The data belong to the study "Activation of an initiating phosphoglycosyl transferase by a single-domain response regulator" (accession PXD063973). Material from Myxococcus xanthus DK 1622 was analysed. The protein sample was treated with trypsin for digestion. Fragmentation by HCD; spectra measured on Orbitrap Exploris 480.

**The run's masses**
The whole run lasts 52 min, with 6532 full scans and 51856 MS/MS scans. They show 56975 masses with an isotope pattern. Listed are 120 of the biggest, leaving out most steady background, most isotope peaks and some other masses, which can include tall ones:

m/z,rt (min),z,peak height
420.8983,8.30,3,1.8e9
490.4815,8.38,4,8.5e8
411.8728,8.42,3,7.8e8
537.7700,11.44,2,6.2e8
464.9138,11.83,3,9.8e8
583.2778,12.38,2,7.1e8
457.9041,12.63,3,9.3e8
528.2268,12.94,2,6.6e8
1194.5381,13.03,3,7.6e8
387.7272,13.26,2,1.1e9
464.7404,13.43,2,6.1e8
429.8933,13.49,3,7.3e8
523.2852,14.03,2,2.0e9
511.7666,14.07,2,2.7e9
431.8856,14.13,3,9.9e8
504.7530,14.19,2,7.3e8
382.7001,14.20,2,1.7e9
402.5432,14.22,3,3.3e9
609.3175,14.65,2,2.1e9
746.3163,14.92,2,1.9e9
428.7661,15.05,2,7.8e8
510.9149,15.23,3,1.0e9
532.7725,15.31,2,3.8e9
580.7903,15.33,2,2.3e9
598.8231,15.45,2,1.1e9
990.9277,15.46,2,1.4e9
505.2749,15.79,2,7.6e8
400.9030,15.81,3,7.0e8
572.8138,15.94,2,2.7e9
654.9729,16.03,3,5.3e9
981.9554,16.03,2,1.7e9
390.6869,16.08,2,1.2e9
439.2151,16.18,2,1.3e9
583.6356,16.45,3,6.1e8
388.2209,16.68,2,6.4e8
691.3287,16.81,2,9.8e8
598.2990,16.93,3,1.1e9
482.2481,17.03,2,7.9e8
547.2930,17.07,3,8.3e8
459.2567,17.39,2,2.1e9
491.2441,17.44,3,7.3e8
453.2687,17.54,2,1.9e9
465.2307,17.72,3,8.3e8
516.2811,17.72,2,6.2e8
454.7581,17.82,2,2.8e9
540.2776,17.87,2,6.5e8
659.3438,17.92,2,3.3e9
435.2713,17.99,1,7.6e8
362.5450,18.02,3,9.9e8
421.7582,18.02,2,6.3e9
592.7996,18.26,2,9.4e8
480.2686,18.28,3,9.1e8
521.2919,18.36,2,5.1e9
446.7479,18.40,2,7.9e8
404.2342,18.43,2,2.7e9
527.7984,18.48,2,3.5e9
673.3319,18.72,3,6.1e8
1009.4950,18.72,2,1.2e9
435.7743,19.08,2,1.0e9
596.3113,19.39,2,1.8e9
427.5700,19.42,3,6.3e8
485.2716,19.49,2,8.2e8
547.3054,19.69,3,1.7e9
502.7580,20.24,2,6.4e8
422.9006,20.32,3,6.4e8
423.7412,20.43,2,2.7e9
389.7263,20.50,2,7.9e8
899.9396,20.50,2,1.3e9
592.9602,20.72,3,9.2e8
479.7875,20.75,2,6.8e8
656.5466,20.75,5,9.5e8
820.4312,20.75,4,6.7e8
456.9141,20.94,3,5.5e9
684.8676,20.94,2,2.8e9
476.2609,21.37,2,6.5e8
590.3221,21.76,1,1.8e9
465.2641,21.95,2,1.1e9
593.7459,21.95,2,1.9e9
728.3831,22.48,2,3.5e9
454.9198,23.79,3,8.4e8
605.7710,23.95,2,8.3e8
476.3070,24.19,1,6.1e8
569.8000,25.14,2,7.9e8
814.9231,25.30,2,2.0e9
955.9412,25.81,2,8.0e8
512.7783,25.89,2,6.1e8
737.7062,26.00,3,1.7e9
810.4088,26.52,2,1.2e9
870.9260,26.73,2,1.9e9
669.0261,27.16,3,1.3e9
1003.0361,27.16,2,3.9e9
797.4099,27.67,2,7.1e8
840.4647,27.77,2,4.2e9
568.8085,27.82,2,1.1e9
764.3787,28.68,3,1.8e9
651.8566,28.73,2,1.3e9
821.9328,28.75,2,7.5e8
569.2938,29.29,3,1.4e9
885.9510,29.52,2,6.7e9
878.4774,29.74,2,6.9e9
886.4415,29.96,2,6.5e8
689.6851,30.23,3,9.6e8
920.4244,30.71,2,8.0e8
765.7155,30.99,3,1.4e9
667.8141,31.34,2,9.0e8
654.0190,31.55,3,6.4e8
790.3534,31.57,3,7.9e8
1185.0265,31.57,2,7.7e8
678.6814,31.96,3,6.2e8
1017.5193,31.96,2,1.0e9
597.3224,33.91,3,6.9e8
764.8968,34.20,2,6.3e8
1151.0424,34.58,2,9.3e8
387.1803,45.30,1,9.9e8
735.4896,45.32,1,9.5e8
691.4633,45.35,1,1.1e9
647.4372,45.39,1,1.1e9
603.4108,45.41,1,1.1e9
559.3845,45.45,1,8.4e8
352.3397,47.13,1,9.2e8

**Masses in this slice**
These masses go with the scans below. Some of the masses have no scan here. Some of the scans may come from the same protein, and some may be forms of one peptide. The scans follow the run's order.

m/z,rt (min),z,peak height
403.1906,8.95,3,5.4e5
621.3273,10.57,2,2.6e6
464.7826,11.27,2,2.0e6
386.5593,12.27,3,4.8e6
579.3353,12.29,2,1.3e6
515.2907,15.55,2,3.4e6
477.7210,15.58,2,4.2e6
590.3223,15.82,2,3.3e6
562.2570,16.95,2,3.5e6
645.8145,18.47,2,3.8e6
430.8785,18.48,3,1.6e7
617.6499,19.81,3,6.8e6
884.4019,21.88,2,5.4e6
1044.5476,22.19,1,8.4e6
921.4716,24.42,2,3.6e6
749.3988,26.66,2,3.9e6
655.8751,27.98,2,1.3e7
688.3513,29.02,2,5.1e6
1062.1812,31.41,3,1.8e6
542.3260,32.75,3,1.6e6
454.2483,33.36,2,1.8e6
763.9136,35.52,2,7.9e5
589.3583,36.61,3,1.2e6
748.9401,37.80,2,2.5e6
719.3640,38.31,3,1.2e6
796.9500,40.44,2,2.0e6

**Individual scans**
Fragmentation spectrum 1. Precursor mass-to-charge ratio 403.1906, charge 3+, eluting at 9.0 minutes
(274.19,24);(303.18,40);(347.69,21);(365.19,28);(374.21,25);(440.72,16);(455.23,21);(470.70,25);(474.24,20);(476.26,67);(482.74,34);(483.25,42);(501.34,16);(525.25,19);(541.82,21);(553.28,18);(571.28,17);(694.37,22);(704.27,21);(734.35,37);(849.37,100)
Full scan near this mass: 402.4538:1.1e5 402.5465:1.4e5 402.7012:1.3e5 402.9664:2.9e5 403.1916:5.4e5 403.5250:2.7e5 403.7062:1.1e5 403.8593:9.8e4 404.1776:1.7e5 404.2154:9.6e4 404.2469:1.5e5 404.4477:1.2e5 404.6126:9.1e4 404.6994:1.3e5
Assignment: SASIDYSHAEK
Chance of being right: 0.90
From: Tryptophan 2,3-dioxygenase (MXAN_0731, Q1DEC6)
Labelled peaks: y9++ = 525.25 | y5-H2O+ = 553.28 | y5+ = 571.28 | y6+ = 734.35 | y7+ = 849.37

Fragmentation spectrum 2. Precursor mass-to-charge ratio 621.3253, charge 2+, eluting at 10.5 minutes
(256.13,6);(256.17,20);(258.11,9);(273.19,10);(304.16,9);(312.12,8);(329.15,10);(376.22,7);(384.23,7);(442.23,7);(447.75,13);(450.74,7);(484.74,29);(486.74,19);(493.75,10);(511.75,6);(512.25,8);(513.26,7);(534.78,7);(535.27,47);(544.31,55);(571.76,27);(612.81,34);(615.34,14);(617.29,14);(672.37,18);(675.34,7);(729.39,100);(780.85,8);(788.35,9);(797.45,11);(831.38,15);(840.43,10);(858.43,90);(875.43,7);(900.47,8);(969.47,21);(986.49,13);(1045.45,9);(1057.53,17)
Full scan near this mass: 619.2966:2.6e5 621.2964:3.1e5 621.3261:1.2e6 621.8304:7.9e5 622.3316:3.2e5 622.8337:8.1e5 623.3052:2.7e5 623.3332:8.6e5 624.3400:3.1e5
Assignment: ALAQEGGAPASAAK
Chance of being right: 0.99
From: thioredoxin-dependent peroxiredoxin (MXAN_6536, Q1CY65)
Labelled peaks: b3+ = 256.17 | internal QE = 258.11 | internal AQE = 329.15 | y4+ = 376.22 | b4+ = 384.23 | internal LAQE = 442.23 | y11-H2O++ = 484.74 | y11++ = 493.75 | b5+ = 513.26 | y6+ = 544.31 | prec-NH3++ = 612.81 | y7+ = 615.34 | y8+ = 672.37 | y9+ = 729.39 | y10-H2O+ = 840.43 | y10+ = 858.43 | y11-NH3+ = 969.47 | y11+ = 986.49 | y12+ = 1057.53

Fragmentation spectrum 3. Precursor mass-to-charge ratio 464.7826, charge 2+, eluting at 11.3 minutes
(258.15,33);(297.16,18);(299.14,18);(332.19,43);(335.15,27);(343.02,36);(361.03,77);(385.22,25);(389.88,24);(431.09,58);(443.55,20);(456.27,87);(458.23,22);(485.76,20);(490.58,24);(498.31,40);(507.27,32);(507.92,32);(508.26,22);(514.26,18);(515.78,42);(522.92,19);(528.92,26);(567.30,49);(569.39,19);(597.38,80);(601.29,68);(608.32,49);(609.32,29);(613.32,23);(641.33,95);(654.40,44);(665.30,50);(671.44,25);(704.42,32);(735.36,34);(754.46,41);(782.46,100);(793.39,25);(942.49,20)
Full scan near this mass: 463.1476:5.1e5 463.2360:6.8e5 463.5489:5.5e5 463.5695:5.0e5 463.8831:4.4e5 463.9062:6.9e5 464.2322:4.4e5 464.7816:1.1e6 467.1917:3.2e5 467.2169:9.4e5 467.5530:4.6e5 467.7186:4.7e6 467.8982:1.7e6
Assignment: LRDLVGQK
Chance of being right: 0.99
From: thioredoxin-dependent peroxiredoxin (MXAN_6536, Q1CY65)
Labelled peaks: y2-NH3+ = 258.15 | y3+ = 332.19 | b3+ = 385.22 | prec-NH3++ = 456.27 | b4+ = 498.31 | b5+ = 597.38 | b6+ = 654.40 | a7+ = 754.46 | b7+ = 782.46

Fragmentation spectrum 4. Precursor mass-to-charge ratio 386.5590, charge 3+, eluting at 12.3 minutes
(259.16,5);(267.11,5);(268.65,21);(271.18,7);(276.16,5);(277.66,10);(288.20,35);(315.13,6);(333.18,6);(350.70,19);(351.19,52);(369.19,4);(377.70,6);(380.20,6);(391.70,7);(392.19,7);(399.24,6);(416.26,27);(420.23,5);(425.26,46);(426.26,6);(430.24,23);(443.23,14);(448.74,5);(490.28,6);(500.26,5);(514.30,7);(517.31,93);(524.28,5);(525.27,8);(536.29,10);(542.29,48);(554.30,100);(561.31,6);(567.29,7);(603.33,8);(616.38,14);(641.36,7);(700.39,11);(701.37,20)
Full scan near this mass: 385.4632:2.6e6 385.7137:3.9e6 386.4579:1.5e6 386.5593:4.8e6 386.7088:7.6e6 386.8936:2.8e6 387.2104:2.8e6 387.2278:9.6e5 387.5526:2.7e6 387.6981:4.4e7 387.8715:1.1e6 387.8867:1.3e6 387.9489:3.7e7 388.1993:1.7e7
Assignment: KNAEVVTQIR
Chance of being right: 0.99
From: Uncharacterized protein (MXAN_4430, Q1D422)
Labelled peaks: y4++ = 259.16 | y2-NH3+ = 271.18 | y2+ = 288.20 | internal NAE = 315.13 | y3-NH3+ = 399.24 | y3+ = 416.26 | b4+ = 443.23 | a5+ = 514.30 | y4+ = 517.31 | b5-H2O+ = 524.28 | b5-NH3+ = 525.27 | b5+ = 542.29 | y5+ = 616.38 | b6+ = 641.36

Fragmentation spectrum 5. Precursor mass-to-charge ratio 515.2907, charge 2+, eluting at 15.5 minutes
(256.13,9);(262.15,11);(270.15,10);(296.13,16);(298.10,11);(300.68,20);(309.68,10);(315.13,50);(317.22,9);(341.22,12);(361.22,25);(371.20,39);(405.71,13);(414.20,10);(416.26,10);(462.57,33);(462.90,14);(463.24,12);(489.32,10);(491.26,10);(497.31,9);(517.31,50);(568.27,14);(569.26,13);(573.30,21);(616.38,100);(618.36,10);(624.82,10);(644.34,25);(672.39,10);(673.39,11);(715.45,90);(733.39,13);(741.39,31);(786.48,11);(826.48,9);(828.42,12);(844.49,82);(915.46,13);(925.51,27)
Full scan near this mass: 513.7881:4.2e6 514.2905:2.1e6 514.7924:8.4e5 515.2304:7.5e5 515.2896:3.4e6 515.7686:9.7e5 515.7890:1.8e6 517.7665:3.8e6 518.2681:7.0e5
Compared with scan 4, this peptide measures about 128.09 Da lighter. Shared peaks include that scan's y3+, y4+ and y5+. Shifted by that mass: scan 4's b4+ to 315.13 (b3+ here), b5+ to 414.20 (b4+ here).
Assignment: NAEVVTQIR
Chance of being right: 0.90
From: Uncharacterized protein (MXAN_4430, Q1D422)
Labelled peaks: b3-NH3+ = 298.10 | b3+ = 315.13 | b4+ = 414.20 | y3+ = 416.26 | y4+ = 517.31 | y5+ = 616.38 | y6+ = 715.45 | y7-H2O+ = 826.48 | y7+ = 844.49

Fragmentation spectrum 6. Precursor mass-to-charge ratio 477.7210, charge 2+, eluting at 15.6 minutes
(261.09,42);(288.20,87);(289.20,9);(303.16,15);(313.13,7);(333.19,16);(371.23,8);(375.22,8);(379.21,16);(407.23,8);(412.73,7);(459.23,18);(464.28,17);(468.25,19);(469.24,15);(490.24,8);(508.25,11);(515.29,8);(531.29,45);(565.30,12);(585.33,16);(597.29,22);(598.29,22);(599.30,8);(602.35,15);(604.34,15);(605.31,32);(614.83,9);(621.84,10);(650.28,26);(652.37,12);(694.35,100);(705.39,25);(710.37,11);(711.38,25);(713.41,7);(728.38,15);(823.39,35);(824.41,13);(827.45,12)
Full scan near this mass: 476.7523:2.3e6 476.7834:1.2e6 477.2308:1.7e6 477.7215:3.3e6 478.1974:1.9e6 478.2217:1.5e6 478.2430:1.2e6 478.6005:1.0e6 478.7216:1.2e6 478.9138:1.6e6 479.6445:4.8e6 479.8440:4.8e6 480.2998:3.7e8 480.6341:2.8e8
Assignment: MEYGADIR
Chance of being right: 0.95
From: Uncharacterized protein (MXAN_4430, Q1D422)
Labelled peaks: b2+ = 261.09 | y2+ = 288.20 | y5+ = 531.29 | y6+ = 694.35 | y7+ = 823.39

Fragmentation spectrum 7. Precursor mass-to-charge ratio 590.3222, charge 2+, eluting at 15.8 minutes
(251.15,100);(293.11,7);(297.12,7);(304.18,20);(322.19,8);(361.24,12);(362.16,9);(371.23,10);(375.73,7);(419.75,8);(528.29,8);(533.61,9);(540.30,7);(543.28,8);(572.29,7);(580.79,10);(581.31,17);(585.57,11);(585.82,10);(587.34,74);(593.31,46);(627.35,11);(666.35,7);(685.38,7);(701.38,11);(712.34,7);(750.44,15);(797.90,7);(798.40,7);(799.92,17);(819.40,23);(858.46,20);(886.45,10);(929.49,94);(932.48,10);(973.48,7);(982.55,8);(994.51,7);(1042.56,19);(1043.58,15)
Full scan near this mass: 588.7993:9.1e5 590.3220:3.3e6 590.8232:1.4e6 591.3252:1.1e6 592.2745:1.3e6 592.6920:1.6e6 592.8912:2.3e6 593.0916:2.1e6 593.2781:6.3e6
Assignment: none found

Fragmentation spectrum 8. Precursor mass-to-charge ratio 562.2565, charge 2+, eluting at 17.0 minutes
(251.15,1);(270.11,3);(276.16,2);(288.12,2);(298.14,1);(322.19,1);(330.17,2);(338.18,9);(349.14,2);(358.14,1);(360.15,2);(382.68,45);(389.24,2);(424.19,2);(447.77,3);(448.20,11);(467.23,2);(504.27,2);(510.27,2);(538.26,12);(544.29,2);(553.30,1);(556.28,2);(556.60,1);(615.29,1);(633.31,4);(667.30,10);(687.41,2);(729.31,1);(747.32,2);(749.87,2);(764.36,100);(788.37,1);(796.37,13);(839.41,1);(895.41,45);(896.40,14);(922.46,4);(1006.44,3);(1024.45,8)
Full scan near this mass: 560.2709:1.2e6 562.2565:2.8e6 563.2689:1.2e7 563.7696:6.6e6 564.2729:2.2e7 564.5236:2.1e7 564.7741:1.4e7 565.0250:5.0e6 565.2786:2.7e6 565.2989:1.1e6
Assignment: VEMPEAEYR
Chance of being right: 0.99
From: Uncharacterized protein (MXAN_4430, Q1D422)
Labelled peaks: internal PEA = 298.14 | y2+ = 338.18 | internal EMP = 358.14 | b3+ = 360.15 | y6++ = 382.68 | y7++ = 448.20 | y3+ = 467.23 | y4+ = 538.26 | y5+ = 667.30 | y6-NH3+ = 747.32 | y6+ = 764.36 | y7+ = 895.41 | y8-H2O+ = 1006.44 | y8+ = 1024.45

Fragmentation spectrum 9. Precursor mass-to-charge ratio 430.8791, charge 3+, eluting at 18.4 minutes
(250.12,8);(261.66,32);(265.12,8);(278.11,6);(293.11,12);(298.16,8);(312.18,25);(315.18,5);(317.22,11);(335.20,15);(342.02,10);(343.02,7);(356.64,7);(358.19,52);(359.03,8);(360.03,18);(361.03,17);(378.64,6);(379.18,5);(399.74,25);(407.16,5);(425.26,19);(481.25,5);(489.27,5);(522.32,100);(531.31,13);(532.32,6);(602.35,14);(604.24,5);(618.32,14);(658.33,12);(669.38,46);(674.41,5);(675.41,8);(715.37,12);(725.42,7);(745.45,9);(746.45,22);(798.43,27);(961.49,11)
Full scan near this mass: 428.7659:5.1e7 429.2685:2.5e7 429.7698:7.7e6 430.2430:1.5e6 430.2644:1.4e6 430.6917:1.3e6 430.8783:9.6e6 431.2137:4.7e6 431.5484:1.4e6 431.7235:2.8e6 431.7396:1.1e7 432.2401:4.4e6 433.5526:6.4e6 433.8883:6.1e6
Assignment: AGSNYEFPIHR
Chance of being right: 0.99
From: Uncharacterized protein (MXAN_4430, Q1D422)
Labelled peaks: internal NY-CO = 250.12 | y4++ = 261.66 | internal YE-CO = 265.12 | internal NY = 278.11 | internal YE = 293.11 | y2+ = 312.18 | y5++ = 335.20 | internal NYE = 407.16 | y3+ = 425.26 | y7++ = 481.25 | y4+ = 522.32 | b6-H2O+ = 604.24 | y5+ = 669.38 | y6+ = 798.43 | y7+ = 961.49

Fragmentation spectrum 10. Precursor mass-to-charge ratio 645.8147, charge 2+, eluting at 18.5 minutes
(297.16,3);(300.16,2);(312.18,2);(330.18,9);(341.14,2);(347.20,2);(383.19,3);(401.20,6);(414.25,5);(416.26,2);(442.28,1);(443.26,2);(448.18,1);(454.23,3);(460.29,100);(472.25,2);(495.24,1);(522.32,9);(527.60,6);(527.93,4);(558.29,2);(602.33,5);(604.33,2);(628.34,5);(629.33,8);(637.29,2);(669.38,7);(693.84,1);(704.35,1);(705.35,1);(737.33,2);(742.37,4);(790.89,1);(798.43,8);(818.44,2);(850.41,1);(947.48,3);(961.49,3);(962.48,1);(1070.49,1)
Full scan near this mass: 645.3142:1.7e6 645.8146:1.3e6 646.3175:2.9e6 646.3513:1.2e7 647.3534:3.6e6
Same neutral mass as scan 9, in a different charge state and at about the same time. Shared peaks include scan 9's y2+, y4+, y5+, y6+ and y7+.
Assignment: AGSNYEFPIHR
Chance of being right: 0.90
From: Uncharacterized protein (MXAN_4430, Q1D422)
Labelled peaks: y2+ = 312.18 | y7-H2O++ = 472.25 | y4+ = 522.32 | y5+ = 669.38 | y6+ = 798.43 | y7+ = 961.49

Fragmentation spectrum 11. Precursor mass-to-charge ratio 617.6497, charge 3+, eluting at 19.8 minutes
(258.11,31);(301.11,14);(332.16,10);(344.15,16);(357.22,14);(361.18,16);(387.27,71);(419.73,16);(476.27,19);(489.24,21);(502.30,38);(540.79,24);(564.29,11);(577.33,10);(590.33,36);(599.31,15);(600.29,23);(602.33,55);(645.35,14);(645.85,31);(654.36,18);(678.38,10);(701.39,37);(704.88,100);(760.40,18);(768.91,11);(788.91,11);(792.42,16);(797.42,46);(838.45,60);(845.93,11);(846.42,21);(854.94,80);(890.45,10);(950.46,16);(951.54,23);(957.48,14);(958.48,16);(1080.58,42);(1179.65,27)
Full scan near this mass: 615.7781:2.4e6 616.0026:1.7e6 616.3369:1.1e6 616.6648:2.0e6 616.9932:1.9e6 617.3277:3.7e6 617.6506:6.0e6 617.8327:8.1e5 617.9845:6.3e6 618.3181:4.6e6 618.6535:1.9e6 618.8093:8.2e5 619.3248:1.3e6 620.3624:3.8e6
Assignment: none found

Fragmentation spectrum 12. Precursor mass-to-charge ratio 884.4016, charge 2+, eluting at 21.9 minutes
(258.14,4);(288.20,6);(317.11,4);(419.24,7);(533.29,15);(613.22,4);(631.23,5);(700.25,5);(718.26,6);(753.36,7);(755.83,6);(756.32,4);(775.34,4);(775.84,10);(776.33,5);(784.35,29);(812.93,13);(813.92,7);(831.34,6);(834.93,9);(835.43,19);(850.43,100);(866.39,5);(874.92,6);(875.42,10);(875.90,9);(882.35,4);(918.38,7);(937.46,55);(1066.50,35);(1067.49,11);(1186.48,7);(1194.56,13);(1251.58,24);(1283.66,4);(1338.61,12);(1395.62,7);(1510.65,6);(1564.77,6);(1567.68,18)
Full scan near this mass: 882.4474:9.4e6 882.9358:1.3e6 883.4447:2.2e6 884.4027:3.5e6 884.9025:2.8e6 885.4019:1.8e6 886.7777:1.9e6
Assignment: SLGN[Deamidated]GSGQESPGYNMLR
Chance of being right: 0.98
From: Tryptophan 2,3-dioxygenase (MXAN_0731, Q1DEC6)
Labelled peaks: b3+ = 258.14 | y2+ = 288.20 | internal GN[Deamidated]GS = 317.11 | y3+ = 419.24 | y4+ = 533.29 | y6+ = 753.36 | y14++ = 755.83 | y15-H2O++ = 775.34 | y15-NH3++ = 775.84 | y15++ = 784.35 | b9+ = 831.34 | y7+ = 850.43 | prec-NH3++ = 875.90 | b10+ = 918.38 | y8+ = 937.46 | y9+ = 1066.50 | y10+ = 1194.56 | y11+ = 1251.58 | y12+ = 1338.61 | y13+ = 1395.62 | y14+ = 1510.65 | y15+ = 1567.68

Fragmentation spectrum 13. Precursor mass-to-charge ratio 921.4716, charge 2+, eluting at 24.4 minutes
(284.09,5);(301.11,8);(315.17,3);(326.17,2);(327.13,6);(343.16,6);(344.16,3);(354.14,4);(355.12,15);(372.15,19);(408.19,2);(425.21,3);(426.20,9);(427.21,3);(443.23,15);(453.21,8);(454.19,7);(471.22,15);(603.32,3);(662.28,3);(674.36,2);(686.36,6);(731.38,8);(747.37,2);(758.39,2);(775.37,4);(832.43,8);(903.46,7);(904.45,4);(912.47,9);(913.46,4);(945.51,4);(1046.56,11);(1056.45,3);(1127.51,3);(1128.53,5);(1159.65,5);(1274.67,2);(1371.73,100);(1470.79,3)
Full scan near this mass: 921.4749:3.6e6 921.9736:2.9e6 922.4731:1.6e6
Assignment: QGDAVPDITLTGAGGQSVR
Chance of being right: 0.99
From: thioredoxin-dependent peroxiredoxin (MXAN_6536, Q1CY65)
Labelled peaks: b3-NH3+ = 284.09 | b3+ = 301.11 | internal QSV = 315.17 | internal PDI = 326.17 | internal GDAV = 343.16 | a4+ = 344.16 | b4-H2O+ = 354.14 | b4-NH3+ = 355.12 | b4+ = 372.15 | a5+ = 443.23 | b5-H2O+ = 453.21 | b5-NH3+ = 454.19 | b5+ = 471.22 | y6+ = 603.32 | y7+ = 674.36 | y14++ = 686.36 | y8+ = 731.38 | y9+ = 832.43 | prec-H2O++ = 912.47 | y10+ = 945.51 | y11+ = 1046.56 | y12+ = 1159.65 | y13+ = 1274.67 | y14+ = 1371.73 | y15+ = 1470.79

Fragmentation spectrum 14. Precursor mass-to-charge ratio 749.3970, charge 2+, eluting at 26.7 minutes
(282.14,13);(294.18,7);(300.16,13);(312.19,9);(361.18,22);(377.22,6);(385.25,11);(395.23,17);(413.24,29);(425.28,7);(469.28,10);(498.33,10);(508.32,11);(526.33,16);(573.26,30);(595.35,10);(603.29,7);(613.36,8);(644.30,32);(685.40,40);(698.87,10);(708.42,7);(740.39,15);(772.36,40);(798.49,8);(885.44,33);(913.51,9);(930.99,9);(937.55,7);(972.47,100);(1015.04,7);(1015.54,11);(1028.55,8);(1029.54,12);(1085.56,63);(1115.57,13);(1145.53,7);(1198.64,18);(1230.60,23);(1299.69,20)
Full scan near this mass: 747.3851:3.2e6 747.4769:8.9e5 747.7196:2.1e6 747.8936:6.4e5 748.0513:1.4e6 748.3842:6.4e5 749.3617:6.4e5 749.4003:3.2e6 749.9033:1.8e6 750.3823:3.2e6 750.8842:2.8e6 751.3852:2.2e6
Assignment: TPTLLSLQAPDGER
Chance of being right: 0.99
From: Tryptophan 2,3-dioxygenase (MXAN_0731, Q1DEC6)
Labelled peaks: b3-H2O+ = 282.14 | internal PTL-H2O = 294.18 | b3+ = 300.16 | internal PTL = 312.19 | y3+ = 361.18 | b4-H2O+ = 395.23 | b4+ = 413.24 | internal PTLL = 425.28 | a5+ = 498.33 | b5-H2O+ = 508.32 | b5+ = 526.33 | y5+ = 573.26 | b6-H2O+ = 595.35 | b6+ = 613.36 | y6+ = 644.30 | y13++ = 698.87 | prec-H2O++ = 740.39 | y7+ = 772.36 | y8+ = 885.44 | y9+ = 972.47 | y10+ = 1085.56 | y11+ = 1198.64 | y12+ = 1299.69

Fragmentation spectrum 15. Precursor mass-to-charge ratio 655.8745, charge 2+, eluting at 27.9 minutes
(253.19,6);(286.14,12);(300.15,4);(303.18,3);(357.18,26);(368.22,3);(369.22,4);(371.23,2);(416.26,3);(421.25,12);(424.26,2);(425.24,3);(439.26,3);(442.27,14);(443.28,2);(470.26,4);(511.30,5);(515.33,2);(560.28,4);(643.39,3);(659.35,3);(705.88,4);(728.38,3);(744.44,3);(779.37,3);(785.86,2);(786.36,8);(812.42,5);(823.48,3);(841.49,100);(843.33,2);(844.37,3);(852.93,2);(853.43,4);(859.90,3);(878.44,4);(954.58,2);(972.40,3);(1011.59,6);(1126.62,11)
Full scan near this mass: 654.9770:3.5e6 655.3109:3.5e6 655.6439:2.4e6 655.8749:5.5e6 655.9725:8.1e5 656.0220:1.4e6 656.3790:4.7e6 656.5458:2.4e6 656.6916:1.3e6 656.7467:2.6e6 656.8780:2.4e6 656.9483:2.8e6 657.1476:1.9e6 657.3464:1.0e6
Assignment: ALDGLPTQVLAGR
Chance of being right: 0.99
From: Tryptophan 2,3-dioxygenase (MXAN_0731, Q1DEC6)
Labelled peaks: internal LDG = 286.14 | b3+ = 300.15 | y3+ = 303.18 | b4+ = 357.18 | y4+ = 416.26 | y8++ = 421.25 | a5+ = 442.27 | b5+ = 470.26 | y5+ = 515.33 | y6+ = 643.39 | y7+ = 744.44 | y8-H2O+ = 823.48 | y8+ = 841.49 | y9+ = 954.58 | y10+ = 1011.59 | y11+ = 1126.62

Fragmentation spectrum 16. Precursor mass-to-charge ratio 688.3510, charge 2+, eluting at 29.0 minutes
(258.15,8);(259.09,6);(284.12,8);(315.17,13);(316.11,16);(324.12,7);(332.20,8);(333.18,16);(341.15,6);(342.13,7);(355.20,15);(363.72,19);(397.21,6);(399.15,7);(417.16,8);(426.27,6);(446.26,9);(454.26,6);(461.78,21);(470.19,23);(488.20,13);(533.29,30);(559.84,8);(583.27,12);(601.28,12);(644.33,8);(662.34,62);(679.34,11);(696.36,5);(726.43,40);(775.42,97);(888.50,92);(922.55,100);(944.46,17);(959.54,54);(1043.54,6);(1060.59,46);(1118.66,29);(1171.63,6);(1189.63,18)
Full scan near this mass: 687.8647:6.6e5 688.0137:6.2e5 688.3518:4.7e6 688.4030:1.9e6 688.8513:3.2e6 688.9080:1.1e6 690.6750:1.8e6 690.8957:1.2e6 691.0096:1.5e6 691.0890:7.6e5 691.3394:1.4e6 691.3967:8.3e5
Assignment: unknown
Seems to contain ions of: TGVPVPVPALGVNR/2 at m/z 688.40, with b3+ = 258.15 | b4+ = 355.20 | b5+ = 454.26 | y7+ = 726.43 | y9+ = 922.55 | y11+ = 1118.66

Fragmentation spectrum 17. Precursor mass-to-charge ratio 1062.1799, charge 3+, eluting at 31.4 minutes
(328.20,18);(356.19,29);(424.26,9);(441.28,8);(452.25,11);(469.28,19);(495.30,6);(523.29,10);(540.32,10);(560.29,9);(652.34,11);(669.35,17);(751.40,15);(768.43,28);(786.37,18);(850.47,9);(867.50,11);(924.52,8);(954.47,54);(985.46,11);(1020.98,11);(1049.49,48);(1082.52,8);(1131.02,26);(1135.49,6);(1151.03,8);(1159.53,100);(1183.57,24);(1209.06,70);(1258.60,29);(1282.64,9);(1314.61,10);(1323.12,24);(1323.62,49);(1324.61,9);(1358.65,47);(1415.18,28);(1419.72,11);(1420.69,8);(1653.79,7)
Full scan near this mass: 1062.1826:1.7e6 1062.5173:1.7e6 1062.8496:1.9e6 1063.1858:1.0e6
Assignment: GANILAEVVGYGANSDAYHVTQPAPEGEGAAR
Chance of being right: 0.99
From: 3-oxoacyl-[acyl-carrier-protein] synthase 2 (fabF, Q1D343)
Labelled peaks: a4+ = 328.20 | b4+ = 356.19 | a5+ = 441.28 | b5-NH3+ = 452.25 | b5+ = 469.28 | b6-NH3+ = 523.29 | b6+ = 540.32 | y6+ = 560.29 | b7-NH3+ = 652.34 | b7+ = 669.35 | b8-NH3+ = 751.40 | b8+ = 768.43 | y8+ = 786.37 | b9-NH3+ = 850.47 | b9+ = 867.50 | b10+ = 924.52 | y10+ = 954.47 | y19++ = 985.46 | y20++ = 1020.98 | y21++ = 1049.49 | y11+ = 1082.52 | y22++ = 1131.02 | y23-NH3++ = 1151.03 | y23++ = 1159.53 | y12+ = 1183.57 | y24++ = 1209.06 | y25++ = 1258.60 | y13+ = 1282.64 | y26-NH3++ = 1314.61 | y26++ = 1323.12 | y26++ isotope = 1323.62 | y27++ = 1358.65 | y28++ = 1415.18 | y14+ = 1419.72 | y16+ = 1653.79

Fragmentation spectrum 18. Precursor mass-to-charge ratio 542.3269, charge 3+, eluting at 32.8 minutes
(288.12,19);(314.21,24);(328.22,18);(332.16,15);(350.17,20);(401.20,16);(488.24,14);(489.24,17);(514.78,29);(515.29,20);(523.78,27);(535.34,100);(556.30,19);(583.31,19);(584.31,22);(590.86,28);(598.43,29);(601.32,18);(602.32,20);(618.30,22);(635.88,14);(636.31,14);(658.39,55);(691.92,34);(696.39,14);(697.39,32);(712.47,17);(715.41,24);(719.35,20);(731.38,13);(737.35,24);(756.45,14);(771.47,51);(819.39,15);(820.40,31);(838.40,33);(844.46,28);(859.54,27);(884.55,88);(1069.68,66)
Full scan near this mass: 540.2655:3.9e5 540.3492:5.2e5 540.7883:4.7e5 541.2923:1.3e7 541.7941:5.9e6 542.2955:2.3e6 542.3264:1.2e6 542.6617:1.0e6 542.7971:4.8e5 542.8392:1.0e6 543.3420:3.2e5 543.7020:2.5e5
Assignment: LELAEPLFNPLLKK
Chance of being right: 0.90
From: Tryptophan 2,3-dioxygenase (MXAN_0731, Q1DEC6)
Labelled peaks: a3+ = 328.22 | y9++ = 535.34 | b5+ = 556.30 | y10-H2O++ = 590.86 | y5+ = 598.43 | y12++ = 691.92 | y6+ = 712.47 | y13++ = 756.45 | y7+ = 859.54 | y9+ = 1069.68
Further peaks fit a co-eluting peptide: TVLLQELIR/2 at m/z 542.84, with b3+ = 314.21 | y5+ = 658.39 | y6+ = 771.47 | y7+ = 884.55

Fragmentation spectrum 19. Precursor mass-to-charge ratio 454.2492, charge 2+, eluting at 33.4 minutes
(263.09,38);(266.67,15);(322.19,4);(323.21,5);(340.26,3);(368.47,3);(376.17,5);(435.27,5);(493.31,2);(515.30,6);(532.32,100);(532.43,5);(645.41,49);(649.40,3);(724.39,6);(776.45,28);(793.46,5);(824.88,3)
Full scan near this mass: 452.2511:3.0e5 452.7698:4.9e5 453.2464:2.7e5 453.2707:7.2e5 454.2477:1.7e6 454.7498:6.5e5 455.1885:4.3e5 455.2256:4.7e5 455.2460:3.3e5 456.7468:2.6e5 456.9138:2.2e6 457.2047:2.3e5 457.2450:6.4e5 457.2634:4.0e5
Assignment: MMLPLFR
Chance of being right: 0.99
From: Tryptophan 2,3-dioxygenase (MXAN_0731, Q1DEC6)
Labelled peaks: b2+ = 263.09 | y4++ = 266.67 | y2+ = 322.19 | y5++ = 323.21 | b3+ = 376.17 | y3+ = 435.27 | y4-NH3+ = 515.30 | y4+ = 532.32 | y5+ = 645.41 | y6+ = 776.45

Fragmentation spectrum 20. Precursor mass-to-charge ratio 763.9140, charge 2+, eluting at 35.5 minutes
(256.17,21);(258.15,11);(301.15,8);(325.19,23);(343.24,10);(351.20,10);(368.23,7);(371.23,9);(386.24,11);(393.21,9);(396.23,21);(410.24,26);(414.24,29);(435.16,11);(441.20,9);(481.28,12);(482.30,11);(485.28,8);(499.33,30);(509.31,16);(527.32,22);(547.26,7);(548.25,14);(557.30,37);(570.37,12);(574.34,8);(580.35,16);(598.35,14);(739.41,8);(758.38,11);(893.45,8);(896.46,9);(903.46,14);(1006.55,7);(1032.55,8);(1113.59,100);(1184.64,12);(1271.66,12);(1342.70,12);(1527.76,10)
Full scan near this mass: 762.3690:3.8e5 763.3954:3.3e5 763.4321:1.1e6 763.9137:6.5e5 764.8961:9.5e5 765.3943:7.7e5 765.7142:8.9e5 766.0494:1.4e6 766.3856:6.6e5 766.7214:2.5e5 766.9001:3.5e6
Assignment: ALASAPLDDVLAGWK
Chance of being right: 0.99
From: Adenine DNA glycosylase (mutY, Q1DAW2)
Labelled peaks: b3+ = 256.17 | b4-H2O+ = 325.19 | a5+ = 386.24 | b5-H2O+ = 396.23 | b5+ = 414.24 | internal PLDD = 441.20 | y10++ = 557.30 | y5+ = 574.34 | y8+ = 903.46 | y10+ = 1113.59 | y11+ = 1184.64 | y12+ = 1271.66 | y13+ = 1342.70

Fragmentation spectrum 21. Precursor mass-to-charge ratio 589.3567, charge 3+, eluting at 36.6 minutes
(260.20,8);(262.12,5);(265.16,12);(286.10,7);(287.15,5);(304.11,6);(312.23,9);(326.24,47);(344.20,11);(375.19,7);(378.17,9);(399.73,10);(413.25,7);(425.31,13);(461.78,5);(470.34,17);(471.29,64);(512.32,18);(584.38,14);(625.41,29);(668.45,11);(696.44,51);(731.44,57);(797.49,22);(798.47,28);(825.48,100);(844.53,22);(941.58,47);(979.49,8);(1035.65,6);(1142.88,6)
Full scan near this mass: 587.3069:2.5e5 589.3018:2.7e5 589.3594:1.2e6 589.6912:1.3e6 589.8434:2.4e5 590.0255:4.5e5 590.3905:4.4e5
Assignment: LRLELAEPLFNPLLK
Chance of being right: 0.99
From: Tryptophan 2,3-dioxygenase (MXAN_0731, Q1DEC6)
Labelled peaks: y2+ = 260.20 | b7++ = 413.25 | b8++ = 461.78 | y4+ = 470.34 | y8++ = 471.29 | b4+ = 512.32 | y5+ = 584.38 | b5+ = 625.41 | a6+ = 668.45 | b6+ = 696.44 | y6+ = 731.44 | a7+ = 797.49 | b7+ = 825.48 | y7+ = 844.53 | y8+ = 941.58

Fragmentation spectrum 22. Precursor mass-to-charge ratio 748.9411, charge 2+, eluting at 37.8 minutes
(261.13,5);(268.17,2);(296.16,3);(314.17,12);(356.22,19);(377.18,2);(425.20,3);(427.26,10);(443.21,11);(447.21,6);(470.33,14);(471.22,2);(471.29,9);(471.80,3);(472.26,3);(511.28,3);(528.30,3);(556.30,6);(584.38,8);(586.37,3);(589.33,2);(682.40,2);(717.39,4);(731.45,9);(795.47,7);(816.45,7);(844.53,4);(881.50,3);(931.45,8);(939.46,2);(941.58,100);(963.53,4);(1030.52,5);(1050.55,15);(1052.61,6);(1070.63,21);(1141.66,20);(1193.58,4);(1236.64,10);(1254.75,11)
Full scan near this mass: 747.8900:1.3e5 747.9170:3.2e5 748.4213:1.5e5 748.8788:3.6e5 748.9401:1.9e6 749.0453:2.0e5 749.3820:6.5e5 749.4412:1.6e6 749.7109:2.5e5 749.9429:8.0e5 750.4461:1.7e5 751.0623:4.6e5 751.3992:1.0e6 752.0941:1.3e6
Against scan 18, this peptide measures about 128.09 Da lighter. Shared peaks include scan 18's b5+. Shifted by that mass, divided by the ion's charge: scan 18's y5+ to 470.33 (y4+ here), y6+ to 584.38 (y5+ here), y7+ to 731.45 (y6+ here), y9+ to 941.58 (y8+ here), y9++ to 471.29 (y8++ here).
Assignment: LELAEPLFNPLLK
Chance of being right: 0.99
From: Tryptophan 2,3-dioxygenase (MXAN_0731, Q1DEC6)
Labelled peaks: b3+ = 356.22 | b4+ = 427.26 | internal ELAE = 443.21 | y4+ = 470.33 | y8++ = 471.29 | internal PLFN = 472.26 | a5+ = 528.30 | b5+ = 556.30 | y5+ = 584.38 | y6+ = 731.45 | y7+ = 844.53 | y8+ = 941.58 | y9-H2O+ = 1052.61 | y9+ = 1070.63 | y10+ = 1141.66 | y11+ = 1254.75
Further peaks fit a co-eluting peptide: MNPSELPAVLYVDDDALNLR/3 at m/z 749.04, with y5+ = 586.37 | y8+ = 931.45 | b9+ = 939.46 | y9+ = 1030.52 | y10+ = 1193.58

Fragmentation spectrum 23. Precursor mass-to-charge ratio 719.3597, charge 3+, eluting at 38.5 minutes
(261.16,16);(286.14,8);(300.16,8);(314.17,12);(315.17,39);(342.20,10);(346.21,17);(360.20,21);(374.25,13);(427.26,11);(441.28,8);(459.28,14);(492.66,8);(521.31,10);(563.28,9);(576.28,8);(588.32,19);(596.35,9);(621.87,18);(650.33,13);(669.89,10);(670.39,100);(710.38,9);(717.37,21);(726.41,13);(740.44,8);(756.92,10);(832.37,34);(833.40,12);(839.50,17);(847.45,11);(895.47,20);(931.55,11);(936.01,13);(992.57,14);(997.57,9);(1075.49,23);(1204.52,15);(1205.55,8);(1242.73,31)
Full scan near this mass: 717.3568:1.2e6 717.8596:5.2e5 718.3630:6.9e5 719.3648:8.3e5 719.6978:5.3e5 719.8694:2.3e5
Assignment: VVDLLGELLEDQDEEVQGR
Chance of being right: 0.90
From: PBS lyase HEAT-like repeat protein (MXAN_3838, Q1D5Q3)
Labelled peaks: y5-NH3++ = 286.14 | internal LGE = 300.16 | b3+ = 314.17 | internal DLL = 342.20 | y3+ = 360.20 | b4+ = 427.26 | internal VDLL = 441.28 | y4+ = 459.28 | y5+ = 588.32 | y6+ = 717.37 | b7+ = 726.41 | y7+ = 832.37 | b8+ = 839.50 | y9+ = 1075.49 | y10+ = 1204.52

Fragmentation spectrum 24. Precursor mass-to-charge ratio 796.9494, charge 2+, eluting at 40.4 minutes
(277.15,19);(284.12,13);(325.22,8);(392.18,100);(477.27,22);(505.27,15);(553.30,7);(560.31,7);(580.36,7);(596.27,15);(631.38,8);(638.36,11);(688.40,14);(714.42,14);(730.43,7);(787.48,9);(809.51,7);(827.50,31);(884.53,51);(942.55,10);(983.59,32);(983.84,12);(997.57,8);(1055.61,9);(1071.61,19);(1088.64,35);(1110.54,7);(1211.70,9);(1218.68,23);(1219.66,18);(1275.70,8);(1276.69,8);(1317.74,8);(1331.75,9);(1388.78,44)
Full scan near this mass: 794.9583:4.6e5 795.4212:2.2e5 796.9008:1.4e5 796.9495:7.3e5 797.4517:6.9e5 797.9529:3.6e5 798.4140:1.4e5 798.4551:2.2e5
Assignment: unknown

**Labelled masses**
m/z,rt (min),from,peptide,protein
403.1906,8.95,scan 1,SASIDYSHAEK,"Tryptophan 2,3-dioxygenase (Q1DEC6)"
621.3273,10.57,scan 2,ALAQEGGAPASAAK,thioredoxin-dependent peroxiredoxin (Q1CY65)
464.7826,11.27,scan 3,LRDLVGQK,thioredoxin-dependent peroxiredoxin (Q1CY65)
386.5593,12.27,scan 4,KNAEVVTQIR,Uncharacterized protein (Q1D422)
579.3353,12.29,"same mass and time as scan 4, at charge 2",KNAEVVTQIR,Uncharacterized protein (Q1D422)
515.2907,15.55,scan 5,NAEVVTQIR,Uncharacterized protein (Q1D422)
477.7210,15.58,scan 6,MEYGADIR,Uncharacterized protein (Q1D422)
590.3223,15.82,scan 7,unknown,-
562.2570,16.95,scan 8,VEMPEAEYR,Uncharacterized protein (Q1D422)
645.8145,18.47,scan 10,AGSNYEFPIHR,Uncharacterized protein (Q1D422)
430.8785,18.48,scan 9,AGSNYEFPIHR,Uncharacterized protein (Q1D422)
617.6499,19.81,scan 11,unknown,-
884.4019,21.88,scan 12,SLGN[Deamidated]GSGQESPGYNMLR,"Tryptophan 2,3-dioxygenase (Q1DEC6)"
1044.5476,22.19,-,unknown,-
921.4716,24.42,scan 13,QGDAVPDITLTGAGGQSVR,thioredoxin-dependent peroxiredoxin (Q1CY65)
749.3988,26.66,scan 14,TPTLLSLQAPDGER,"Tryptophan 2,3-dioxygenase (Q1DEC6)"
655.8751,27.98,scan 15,ALDGLPTQVLAGR,"Tryptophan 2,3-dioxygenase (Q1DEC6)"
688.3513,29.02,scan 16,unknown,-
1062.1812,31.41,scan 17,GANILAEVVGYGANSDAYHVTQPAPEGEGAAR,fabF
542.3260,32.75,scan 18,LELAEPLFNPLLKK,"Tryptophan 2,3-dioxygenase (Q1DEC6)"
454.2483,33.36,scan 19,MMLPLFR,"Tryptophan 2,3-dioxygenase (Q1DEC6)"
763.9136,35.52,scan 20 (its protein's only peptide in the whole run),ALASAPLDDVLAGWK,mutY (rests on one peptide)
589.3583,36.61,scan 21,LRLELAEPLFNPLLK,"Tryptophan 2,3-dioxygenase (Q1DEC6)"
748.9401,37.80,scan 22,LELAEPLFNPLLK,"Tryptophan 2,3-dioxygenase (Q1DEC6)"
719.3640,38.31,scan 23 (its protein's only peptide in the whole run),VVDLLGELLEDQDEEVQGR,PBS lyase HEAT-like repeat protein (Q1D5Q3) (rests on one peptide)
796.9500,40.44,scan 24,unknown,-

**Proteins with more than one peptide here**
- Scans 1, 12, 14, 15, 18, 19, 21 and 22: 8 peptides of Tryptophan 2,3-dioxygenase (MXAN_0731, Q1DEC6). These scans cover residues 2-28, 43-56, 132-148 and 218-237 of its 282 residues.
- Scans 2, 3 and 13: 3 peptides of thioredoxin-dependent peroxiredoxin (MXAN_6536, Q1CY65). These scans cover residues 9-35 and 154-167 of its 167 residues.
- Scans 4, 5, 6, 8, 9 and 10: 5 peptides of Uncharacterized protein (MXAN_4430, Q1D422). These scans cover residues 27-35, 44-53 and 89-107 of its 367 residues.